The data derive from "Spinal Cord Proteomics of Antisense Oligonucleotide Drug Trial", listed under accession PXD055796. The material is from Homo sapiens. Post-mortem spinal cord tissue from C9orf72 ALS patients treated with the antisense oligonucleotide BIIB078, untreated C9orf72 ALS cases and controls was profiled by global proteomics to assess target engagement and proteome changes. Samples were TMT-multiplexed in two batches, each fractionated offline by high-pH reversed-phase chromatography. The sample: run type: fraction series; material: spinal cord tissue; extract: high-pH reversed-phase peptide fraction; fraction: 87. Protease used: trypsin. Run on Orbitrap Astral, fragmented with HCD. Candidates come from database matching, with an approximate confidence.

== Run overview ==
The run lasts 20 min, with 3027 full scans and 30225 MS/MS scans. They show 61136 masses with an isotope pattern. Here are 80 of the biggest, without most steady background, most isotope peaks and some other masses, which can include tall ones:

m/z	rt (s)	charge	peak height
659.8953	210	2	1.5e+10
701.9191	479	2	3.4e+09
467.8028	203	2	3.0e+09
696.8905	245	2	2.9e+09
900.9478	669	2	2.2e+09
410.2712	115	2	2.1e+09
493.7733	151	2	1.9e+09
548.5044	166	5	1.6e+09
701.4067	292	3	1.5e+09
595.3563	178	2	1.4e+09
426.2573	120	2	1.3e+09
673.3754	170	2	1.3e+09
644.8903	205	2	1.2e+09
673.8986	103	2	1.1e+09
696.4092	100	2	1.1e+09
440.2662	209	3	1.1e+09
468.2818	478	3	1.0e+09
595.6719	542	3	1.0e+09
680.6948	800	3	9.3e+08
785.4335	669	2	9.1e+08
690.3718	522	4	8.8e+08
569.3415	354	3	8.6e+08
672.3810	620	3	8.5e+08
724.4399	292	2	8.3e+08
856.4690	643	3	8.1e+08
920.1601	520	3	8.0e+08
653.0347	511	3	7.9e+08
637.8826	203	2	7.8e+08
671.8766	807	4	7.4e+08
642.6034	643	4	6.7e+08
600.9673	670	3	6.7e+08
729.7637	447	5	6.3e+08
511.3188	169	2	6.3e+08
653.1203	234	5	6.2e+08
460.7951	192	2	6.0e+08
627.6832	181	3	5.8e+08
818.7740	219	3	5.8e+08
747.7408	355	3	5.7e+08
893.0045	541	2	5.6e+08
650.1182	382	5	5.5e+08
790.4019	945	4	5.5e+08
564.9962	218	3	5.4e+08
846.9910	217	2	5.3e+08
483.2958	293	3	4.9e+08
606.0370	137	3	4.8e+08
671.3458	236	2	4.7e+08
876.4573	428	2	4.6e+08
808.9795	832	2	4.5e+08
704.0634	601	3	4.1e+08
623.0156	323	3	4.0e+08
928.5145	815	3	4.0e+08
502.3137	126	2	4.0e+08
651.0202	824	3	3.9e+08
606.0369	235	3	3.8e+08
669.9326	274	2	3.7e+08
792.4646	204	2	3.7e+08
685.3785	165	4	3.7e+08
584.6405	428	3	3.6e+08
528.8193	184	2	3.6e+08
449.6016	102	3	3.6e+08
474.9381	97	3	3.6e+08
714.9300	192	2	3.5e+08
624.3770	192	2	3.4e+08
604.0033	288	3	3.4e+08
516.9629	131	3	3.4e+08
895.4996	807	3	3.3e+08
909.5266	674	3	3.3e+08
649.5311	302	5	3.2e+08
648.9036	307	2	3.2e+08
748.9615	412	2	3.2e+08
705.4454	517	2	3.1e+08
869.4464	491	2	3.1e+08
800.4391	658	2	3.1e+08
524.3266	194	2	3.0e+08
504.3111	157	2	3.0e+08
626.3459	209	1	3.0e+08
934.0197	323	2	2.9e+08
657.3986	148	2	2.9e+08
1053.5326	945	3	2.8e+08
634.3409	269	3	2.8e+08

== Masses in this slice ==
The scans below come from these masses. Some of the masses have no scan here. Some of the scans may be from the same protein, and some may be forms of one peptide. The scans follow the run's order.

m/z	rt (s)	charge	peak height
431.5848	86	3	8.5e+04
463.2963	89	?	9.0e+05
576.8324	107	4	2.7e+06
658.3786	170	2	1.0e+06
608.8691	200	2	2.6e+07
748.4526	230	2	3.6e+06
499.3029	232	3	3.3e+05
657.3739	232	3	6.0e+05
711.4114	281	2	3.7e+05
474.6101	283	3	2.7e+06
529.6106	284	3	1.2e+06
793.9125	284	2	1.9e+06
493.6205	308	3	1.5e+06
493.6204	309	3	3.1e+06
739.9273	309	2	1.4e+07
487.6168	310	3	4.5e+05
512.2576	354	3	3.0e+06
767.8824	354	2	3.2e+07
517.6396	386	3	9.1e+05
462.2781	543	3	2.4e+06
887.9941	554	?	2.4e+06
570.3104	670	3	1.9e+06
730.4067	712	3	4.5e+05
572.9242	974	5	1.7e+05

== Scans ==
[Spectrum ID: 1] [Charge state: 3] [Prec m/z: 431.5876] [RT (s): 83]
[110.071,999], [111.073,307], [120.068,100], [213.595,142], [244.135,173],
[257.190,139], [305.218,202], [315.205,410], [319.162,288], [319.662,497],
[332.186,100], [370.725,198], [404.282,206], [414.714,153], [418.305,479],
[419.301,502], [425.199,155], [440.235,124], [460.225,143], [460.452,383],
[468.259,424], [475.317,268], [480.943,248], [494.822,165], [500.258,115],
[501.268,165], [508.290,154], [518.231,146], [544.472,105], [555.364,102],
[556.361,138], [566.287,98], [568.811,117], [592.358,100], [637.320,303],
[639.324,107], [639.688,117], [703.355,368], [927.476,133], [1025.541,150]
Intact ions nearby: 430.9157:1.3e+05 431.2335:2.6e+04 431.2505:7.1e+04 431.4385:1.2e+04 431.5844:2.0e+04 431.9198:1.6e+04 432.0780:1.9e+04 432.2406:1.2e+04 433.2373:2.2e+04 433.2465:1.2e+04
What it could be:
  (+304.21)-VAHQLHQR (prob. 0.60)
  something unlisted (prob. 0.40)
What each peak is: 110.071 imm H, 475.317 b2, 404.282 b1, 370.725 b4 2+, 440.235 y3

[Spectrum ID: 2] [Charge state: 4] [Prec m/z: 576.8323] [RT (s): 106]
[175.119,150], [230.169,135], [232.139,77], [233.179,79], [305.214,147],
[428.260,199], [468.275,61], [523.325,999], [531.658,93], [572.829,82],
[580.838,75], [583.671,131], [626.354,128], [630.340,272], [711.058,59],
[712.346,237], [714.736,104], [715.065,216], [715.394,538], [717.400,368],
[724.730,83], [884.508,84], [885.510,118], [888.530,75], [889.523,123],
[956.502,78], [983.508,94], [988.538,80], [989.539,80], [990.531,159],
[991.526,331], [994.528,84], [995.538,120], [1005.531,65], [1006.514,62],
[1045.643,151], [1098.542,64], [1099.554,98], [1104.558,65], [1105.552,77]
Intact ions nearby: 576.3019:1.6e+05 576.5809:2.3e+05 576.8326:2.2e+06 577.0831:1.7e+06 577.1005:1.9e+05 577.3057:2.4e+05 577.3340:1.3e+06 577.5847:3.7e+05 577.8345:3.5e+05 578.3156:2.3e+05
What it could be:
  (+304.21)-YEDK(+304.21)DGK(+304.21)QPVGR (prob. 0.99)
What each peak is: 523.325 y7 2+, 630.340 b5 2+, 712.346 b3, 428.260 y4, 1045.643 y7, 175.119 y1, 305.214 intact tag, 583.671 b7 3+, 626.354 b8 3+, 531.658 y9 3+, 572.829 b4 2+, 232.139 y2, 580.838 y8 2+, 468.275 b1

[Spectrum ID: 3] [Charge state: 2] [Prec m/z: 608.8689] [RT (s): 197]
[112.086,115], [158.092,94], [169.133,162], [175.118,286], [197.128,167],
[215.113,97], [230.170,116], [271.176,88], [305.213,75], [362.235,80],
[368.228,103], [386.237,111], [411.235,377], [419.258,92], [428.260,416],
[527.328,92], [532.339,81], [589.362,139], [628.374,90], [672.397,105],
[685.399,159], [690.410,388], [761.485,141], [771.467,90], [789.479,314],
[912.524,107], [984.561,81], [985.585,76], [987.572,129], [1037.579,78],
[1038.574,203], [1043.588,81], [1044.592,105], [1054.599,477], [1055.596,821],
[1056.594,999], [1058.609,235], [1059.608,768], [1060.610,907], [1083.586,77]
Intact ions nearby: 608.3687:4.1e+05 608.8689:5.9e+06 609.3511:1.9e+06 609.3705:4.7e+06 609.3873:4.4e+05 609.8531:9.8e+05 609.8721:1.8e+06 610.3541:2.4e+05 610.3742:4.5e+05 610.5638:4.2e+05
What it could be:
  (+304.21)-NAVGVSLPR (prob. 0.90)
What each peak is: 175.118 y1, 589.362 b3, 112.086 imm R-NH3, 368.228 y3-NH3, 158.092 y1-NH3, 419.258 b1, 628.374 y6, 305.213 intact tag

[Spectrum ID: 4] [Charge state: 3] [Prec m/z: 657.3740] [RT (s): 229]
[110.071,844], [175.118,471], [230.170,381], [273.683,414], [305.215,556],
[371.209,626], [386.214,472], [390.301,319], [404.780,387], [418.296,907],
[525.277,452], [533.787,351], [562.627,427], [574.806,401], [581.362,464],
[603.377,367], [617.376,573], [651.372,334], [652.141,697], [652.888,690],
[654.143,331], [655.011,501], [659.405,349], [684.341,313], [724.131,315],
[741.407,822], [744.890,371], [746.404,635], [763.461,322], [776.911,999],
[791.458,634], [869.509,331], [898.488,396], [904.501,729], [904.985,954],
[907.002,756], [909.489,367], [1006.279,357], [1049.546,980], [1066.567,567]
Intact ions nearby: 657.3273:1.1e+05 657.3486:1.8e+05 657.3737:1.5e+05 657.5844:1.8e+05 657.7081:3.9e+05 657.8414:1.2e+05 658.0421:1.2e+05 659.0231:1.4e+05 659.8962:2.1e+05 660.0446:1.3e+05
What it could be:
  (+304.21)-IQGSTIPIN(+0.98)QARPNR (prob. 0.98)
What each peak is: 776.911 y14 2+, 1049.546 y9-NH3, 418.296 b1, 741.407 y6, 791.458 b5, 371.209 y6 2+, 1066.567 y9, 305.215 intact tag, 386.214 y3, 175.118 y1, 525.277 y9-NH3 2+, 898.488 b14 2+, 603.377 b3, 533.787 y9 2+, 651.372 parent-H2O 3+, 763.461 a5, 390.301 a1

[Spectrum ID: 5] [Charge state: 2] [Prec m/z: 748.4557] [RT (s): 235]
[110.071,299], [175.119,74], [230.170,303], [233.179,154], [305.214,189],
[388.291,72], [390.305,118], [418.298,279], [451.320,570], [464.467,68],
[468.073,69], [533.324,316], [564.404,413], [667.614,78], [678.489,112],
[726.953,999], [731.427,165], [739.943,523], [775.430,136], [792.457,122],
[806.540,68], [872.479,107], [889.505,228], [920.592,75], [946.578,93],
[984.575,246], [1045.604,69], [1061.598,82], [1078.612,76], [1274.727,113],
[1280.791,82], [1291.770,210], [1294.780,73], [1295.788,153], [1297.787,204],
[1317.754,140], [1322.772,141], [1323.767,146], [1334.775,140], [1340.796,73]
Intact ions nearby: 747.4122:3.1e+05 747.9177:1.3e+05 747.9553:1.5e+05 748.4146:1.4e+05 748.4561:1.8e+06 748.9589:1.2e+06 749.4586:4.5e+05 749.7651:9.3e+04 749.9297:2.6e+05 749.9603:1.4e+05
What it could be:
  (+304.21)-LDNQR(+0.98)LK(+304.21) (prob. 0.85)
  something unlisted (prob. 0.15)
What each peak is: 451.320 y1, 739.943 parent-NH3 2+, 564.404 y2, 533.324 b2, 418.298 b1, 305.214 intact tag, 775.430 b4, 390.305 a1, 946.578 y5-NH3, 1061.598 y6-NH3, 1078.612 y6, 1045.604 b6

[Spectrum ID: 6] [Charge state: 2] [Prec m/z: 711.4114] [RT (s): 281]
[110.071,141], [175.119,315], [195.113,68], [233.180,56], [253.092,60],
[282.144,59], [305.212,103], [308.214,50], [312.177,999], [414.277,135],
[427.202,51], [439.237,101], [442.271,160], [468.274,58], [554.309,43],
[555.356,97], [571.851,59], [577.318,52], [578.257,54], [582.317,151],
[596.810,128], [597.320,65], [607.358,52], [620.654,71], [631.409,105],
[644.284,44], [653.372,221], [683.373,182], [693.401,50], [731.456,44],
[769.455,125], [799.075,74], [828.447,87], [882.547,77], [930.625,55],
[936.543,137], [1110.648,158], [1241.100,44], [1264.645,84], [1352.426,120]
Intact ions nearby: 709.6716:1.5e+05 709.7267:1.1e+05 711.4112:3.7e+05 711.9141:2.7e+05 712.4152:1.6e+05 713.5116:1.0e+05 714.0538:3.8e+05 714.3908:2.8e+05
What it could be:
  (+304.21)-HLVDLLDHR (prob. 0.99)
What each peak is: 312.177 y2, 175.119 y1, 653.372 y5, 442.271 b1, 1110.648 b7, 110.071 imm H, 414.277 a1, 769.455 b4, 305.212 intact tag, 555.356 b2, 882.547 b5, 253.092 internal-DH, 427.202 y3

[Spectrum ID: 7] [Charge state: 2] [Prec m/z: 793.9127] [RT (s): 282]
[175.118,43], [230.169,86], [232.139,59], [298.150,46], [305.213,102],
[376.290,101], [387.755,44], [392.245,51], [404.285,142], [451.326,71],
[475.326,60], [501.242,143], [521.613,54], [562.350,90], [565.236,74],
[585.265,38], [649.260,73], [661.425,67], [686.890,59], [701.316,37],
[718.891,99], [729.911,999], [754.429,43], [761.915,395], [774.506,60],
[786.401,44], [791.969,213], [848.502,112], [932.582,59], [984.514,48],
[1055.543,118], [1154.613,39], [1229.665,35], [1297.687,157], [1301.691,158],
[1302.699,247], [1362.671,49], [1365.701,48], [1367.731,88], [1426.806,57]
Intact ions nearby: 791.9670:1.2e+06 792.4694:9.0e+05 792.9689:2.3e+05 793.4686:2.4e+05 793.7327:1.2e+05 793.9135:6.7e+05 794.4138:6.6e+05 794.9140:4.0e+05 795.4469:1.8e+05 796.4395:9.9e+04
What it could be:
  (+304.21)-VASVLGTM(+15.99)EM(+15.99)GR (prob. 0.99)
What each peak is: 761.915 parent-CH4SO 2+, 404.285 b1, 305.213 intact tag, 376.290 a1, 562.350 b3, 661.425 b4, 774.506 b5, 475.326 b2, 932.582 b7, 232.139 y2, 175.118 y1

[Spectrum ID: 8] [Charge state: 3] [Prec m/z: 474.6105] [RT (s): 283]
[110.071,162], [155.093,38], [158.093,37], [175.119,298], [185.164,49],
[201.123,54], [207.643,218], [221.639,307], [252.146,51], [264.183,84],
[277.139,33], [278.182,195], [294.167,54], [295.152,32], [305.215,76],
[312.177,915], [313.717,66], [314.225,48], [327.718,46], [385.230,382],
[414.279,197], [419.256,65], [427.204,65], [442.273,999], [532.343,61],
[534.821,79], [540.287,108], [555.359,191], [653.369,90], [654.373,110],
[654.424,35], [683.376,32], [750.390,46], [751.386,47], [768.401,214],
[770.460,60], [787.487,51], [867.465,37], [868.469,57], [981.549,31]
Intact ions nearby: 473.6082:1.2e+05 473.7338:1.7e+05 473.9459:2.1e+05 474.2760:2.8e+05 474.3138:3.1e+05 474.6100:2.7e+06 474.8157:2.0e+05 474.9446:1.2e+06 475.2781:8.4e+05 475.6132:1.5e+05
Same neutral mass as scan 6, in a different charge state and at about the same time. Recurring here: scan 6's b1, b2, y1, y2, y3 and y5.
What it could be:
  (+304.21)-HLVDLLDHR (prob. 0.99)
What each peak is: 442.273 b1, 312.177 y2, 385.230 b4 2+, 221.639 b1 2+, 175.119 y1, 768.401 y6, 414.279 a1, 278.182 b2 2+, 555.359 b2, 110.071 imm H, 540.287 y4, 653.369 y5, 305.215 intact tag, 427.204 y3, 294.167 y2-H2O, 750.390 y6-H2O, 327.718 b3 2+, 158.093 y1-NH3, 867.465 y7, 654.424 b3, 295.152 y2-NH3

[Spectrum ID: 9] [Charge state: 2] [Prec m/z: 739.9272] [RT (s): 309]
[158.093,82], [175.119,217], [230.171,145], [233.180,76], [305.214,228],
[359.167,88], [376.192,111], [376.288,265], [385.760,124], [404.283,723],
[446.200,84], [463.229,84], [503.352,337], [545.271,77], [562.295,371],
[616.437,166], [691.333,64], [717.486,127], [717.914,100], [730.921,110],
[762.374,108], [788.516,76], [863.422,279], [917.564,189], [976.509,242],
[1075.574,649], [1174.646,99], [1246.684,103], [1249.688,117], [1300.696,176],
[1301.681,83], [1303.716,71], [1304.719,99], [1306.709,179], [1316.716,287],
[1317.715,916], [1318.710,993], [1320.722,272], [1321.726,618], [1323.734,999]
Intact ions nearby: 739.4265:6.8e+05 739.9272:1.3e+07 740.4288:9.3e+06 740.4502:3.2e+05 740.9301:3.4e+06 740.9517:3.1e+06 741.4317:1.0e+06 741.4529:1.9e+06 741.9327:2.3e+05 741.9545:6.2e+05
What it could be:
  (+304.21)-VVLTAEVSGGSR (prob. 0.99)
What each peak is: 404.283 b1, 1075.574 y11, 562.295 y6, 503.352 b2, 863.422 y9, 376.288 a1, 976.509 y10, 305.214 intact tag, 175.119 y1, 917.564 b6, 616.437 b3, 717.486 b4, 376.192 y4, 730.921 parent-H2O 2+, 762.374 y8, 359.167 y4-NH3, 446.200 y5-NH3, 463.229 y5, 158.093 y1-NH3, 545.271 y6-NH3, 788.516 b5, 691.333 y7

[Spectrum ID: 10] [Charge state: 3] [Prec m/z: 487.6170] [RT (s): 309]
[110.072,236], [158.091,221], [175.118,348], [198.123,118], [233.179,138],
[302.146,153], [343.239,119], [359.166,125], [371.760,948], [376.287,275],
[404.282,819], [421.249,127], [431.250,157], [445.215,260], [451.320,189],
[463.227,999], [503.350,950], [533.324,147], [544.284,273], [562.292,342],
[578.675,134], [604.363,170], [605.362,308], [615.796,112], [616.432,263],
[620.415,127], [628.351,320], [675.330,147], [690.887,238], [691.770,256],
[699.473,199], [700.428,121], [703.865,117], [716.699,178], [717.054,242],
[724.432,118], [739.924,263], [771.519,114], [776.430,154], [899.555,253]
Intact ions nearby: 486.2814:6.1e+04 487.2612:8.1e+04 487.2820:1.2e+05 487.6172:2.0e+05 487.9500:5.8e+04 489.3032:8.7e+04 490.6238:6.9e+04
Relative to scan 9, the neutral mass is about 18.01 Da lighter. Shared peaks include that scan's b1, b2, b3, y1, y5 and y6. Moved by the same mass: that scan's b4 to 699.473, b6 to 899.555.
What it could be:
  (+304.21)-VVLT(-18.01)AEVSGGSR (prob. 0.70)
  (+304.21)-VVLTAE(-18.01)VSGGSR (prob. 0.20)
Same sequence; the site is what is uncertain.
What each peak is (best match): 463.227 y5, 503.350 b2, 404.282 b1, 175.118 y1, 562.292 y6, 376.287 a1, 544.284 y6-H2O, 616.432 b3, 445.215 y5-H2O, 899.555 b6, 158.091 y1-NH3, 699.473 b4, 302.146 y3-NH3, 359.166 y4-NH3

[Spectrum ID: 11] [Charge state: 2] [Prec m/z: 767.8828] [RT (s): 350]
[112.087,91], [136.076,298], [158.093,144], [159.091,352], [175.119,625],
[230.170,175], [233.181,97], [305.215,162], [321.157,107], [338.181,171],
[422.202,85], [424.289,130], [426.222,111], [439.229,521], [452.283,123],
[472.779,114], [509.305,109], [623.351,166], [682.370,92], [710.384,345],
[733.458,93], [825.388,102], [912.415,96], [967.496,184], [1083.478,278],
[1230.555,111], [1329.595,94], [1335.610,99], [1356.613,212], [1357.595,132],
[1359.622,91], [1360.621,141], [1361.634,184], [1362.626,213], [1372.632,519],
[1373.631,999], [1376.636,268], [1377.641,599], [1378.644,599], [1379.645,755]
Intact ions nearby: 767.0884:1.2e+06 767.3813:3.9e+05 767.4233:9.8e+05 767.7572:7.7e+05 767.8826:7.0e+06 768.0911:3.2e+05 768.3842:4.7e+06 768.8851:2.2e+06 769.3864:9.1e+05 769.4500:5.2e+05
What it could be:
  (+304.21)-FGNSWAETYR (prob. 0.99)
What each peak is: 175.119 y1, 439.229 y3, 159.091 imm W, 710.384 b4, 136.076 imm Y, 1083.478 y9, 967.496 b6, 338.181 y2, 623.351 b3, 305.215 intact tag, 158.093 y1-NH3, 424.289 a1, 452.283 b1, 509.305 b2, 321.157 y2-NH3, 825.388 y6, 912.415 y7, 112.087 imm R-NH3, 422.202 y3-NH3

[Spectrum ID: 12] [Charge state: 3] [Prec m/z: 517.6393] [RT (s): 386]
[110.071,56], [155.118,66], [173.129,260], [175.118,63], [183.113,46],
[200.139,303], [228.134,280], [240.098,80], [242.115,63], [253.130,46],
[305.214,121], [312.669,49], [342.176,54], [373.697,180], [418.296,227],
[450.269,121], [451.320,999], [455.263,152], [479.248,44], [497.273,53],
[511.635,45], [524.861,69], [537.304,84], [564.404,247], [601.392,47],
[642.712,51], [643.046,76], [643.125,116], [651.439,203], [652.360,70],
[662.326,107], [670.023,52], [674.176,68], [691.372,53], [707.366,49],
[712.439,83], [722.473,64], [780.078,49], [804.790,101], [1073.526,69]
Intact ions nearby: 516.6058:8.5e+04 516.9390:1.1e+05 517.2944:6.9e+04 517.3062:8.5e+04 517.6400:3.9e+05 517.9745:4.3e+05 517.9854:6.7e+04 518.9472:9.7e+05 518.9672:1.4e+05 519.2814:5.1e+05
What it could be:
  NLNLVSSTASIK(+304.21) (prob. 0.99)
What each peak is: 451.320 y1, 200.139 a2, 228.134 b2, 564.404 y2, 651.439 y3, 455.263 b4, 305.214 intact tag, 537.304 b5-NH3, 722.473 y4, 342.176 b3, 511.635 parent-H2O 3+

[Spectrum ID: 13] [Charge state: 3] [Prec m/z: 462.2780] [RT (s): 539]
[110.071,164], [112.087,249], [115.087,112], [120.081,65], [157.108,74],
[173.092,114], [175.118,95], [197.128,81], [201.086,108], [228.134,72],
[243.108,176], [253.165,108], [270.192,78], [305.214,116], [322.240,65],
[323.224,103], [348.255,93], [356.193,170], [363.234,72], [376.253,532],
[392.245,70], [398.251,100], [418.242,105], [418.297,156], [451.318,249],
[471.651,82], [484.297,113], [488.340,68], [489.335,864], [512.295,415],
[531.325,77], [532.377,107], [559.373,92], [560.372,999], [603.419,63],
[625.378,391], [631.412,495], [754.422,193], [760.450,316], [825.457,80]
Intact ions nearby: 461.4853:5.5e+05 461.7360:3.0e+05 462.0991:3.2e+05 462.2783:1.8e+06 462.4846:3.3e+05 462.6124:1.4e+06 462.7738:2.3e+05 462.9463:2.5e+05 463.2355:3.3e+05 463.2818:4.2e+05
What it could be: no reliable match

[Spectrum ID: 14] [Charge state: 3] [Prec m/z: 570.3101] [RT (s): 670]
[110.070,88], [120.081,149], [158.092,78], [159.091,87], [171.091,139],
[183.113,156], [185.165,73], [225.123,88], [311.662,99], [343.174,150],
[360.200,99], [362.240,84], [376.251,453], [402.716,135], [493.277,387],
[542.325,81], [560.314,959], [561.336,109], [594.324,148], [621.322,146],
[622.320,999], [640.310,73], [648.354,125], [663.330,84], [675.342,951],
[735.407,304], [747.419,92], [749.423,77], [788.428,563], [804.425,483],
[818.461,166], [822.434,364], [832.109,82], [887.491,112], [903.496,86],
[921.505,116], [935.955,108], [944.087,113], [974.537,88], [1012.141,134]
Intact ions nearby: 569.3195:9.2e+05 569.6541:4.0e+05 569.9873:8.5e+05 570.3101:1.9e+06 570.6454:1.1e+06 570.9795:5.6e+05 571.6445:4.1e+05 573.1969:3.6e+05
What it could be:
  (+304.21)-GMELSVLDSLNAR (prob. 0.99)
What each peak is: 622.320 b3, 560.314 y5, 675.342 y6, 788.428 y7, 804.425 b5-H2O, 493.277 b2, 822.434 b5, 735.407 b4, 343.174 y3-NH3, 594.324 a3, 921.505 b6, 887.491 y8, 360.200 y3, 974.537 y9, 903.496 b6-H2O, 362.240 b1, 158.092 y1-NH3

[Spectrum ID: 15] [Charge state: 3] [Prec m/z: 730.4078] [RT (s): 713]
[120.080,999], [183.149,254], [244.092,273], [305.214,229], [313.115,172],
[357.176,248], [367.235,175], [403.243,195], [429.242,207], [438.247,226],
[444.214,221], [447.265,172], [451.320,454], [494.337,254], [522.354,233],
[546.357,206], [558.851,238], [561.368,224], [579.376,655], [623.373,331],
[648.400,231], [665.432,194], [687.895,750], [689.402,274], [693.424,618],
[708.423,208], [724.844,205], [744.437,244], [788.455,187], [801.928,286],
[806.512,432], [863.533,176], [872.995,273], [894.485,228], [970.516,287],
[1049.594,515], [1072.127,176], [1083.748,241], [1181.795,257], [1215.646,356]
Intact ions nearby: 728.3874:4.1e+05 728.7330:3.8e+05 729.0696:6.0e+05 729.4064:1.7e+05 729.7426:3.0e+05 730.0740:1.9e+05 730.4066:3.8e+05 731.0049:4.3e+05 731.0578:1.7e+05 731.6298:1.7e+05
What it could be:
  (+304.21)-QLFIGGEFVDAEGAK(+304.21) (prob. 0.99)
What each peak is: 120.080 imm F, 579.376 y3, 693.424 b3, 1049.594 b7, 451.320 y1, 806.512 b4, 244.092 internal-GGE, 357.176 internal-IGGE, 522.354 y2, 305.214 intact tag, 894.485 y6, 561.368 y3-H2O, 708.423 y4, 546.357 b2, 665.432 a3, 863.533 b5

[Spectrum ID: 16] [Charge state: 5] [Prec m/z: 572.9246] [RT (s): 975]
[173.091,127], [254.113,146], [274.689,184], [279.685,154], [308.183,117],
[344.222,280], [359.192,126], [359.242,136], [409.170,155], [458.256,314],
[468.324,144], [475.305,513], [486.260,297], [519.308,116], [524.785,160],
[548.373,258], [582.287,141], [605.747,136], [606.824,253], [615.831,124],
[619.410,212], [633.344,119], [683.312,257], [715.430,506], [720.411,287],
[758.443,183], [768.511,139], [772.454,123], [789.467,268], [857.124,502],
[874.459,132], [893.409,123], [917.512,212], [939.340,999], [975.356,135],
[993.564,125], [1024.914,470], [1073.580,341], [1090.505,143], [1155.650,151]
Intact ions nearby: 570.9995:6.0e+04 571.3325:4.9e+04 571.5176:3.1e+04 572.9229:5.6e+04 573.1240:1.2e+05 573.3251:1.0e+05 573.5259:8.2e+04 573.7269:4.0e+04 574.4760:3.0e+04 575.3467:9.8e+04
What it could be:
  (+304.21)-DVPVAEEVSALFAGELNPVAPK(+304.21) (prob. 0.60)
  something unlisted (prob. 0.40)
What each peak is: 715.430 b4, 1073.580 y18 2+, 548.373 y2, 619.410 y3, 274.689 y2 2+, 519.308 b2

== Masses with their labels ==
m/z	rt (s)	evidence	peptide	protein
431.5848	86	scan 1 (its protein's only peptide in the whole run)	(+304.21)-VAHQLHQR (uncertain)	SUSD2, if the peptide is right (rests on one peptide)
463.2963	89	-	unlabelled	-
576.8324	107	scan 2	(+304.21)-YEDK(+304.21)DGK(+304.21)QPVGR	AKR7A2 (or a close relative)
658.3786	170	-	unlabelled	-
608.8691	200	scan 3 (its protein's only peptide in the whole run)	(+304.21)-NAVGVSLPR	TTN (rests on one peptide)
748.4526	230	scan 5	(+304.21)-LDNQR(+0.98)LK(+304.21)	KPNA4
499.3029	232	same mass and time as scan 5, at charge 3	(+304.21)-LDNQR(+0.98)LK(+304.21)	KPNA4
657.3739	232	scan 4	(+304.21)-IQGSTIPIN(+0.98)QARPNR	ALDH1L1 (or a close relative)
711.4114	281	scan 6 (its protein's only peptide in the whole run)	(+304.21)-HLVDLLDHR	PKP4 (rests on one peptide)
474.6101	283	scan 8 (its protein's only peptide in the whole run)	(+304.21)-HLVDLLDHR	PKP4 (rests on one peptide)
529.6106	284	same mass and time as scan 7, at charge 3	(+304.21)-VASVLGTM(+15.99)EM(+15.99)GR	AKR7A2
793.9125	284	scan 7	(+304.21)-VASVLGTM(+15.99)EM(+15.99)GR	AKR7A2
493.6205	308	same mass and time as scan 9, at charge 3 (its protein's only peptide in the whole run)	(+304.21)-VVLTAEVSGGSR	SORT1 (rests on one peptide)
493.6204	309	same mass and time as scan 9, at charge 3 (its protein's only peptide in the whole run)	(+304.21)-VVLTAEVSGGSR	SORT1 (rests on one peptide)
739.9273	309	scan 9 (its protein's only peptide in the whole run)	(+304.21)-VVLTAEVSGGSR	SORT1 (rests on one peptide)
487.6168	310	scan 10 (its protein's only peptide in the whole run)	(+304.21)-VVLT(-18.01)AEVSGGSR (site uncertain)	SORT1 (rests on one peptide)
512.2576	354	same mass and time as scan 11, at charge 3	(+304.21)-FGNSWAETYR	AKR7A2
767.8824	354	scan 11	(+304.21)-FGNSWAETYR	AKR7A2
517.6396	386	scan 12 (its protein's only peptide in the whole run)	NLNLVSSTASIK(+304.21)	ARHGAP35 (rests on one peptide)
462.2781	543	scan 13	unlabelled	-
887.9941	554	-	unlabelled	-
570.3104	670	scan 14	(+304.21)-GMELSVLDSLNAR	AP3D1
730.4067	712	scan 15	(+304.21)-QLFIGGEFVDAEGAK(+304.21)	ALDH1L1
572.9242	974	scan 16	(+304.21)-DVPVAEEVSALFAGELNPVAPK(+304.21) (uncertain)	AP3D1, if the peptide is right

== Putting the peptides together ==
- Scans 2, 7 and 11: 3 peptides of Aflatoxin B1 aldehyde reductase member 2 (AKR7A2, O43488). These scans cover residues 38-49, 239-250 and 252-261 of its 359 residues. 1 of the peptides could also come from a close relative.
- Scans 4 and 15: 2 peptides of Cytosolic 10-formyltetrahydrofolate dehydrogenase (ALDH1L1, O75891). These scans cover residues 423-437 and 540-554 of its 902 residues. 1 of the peptides could also come from a close relative.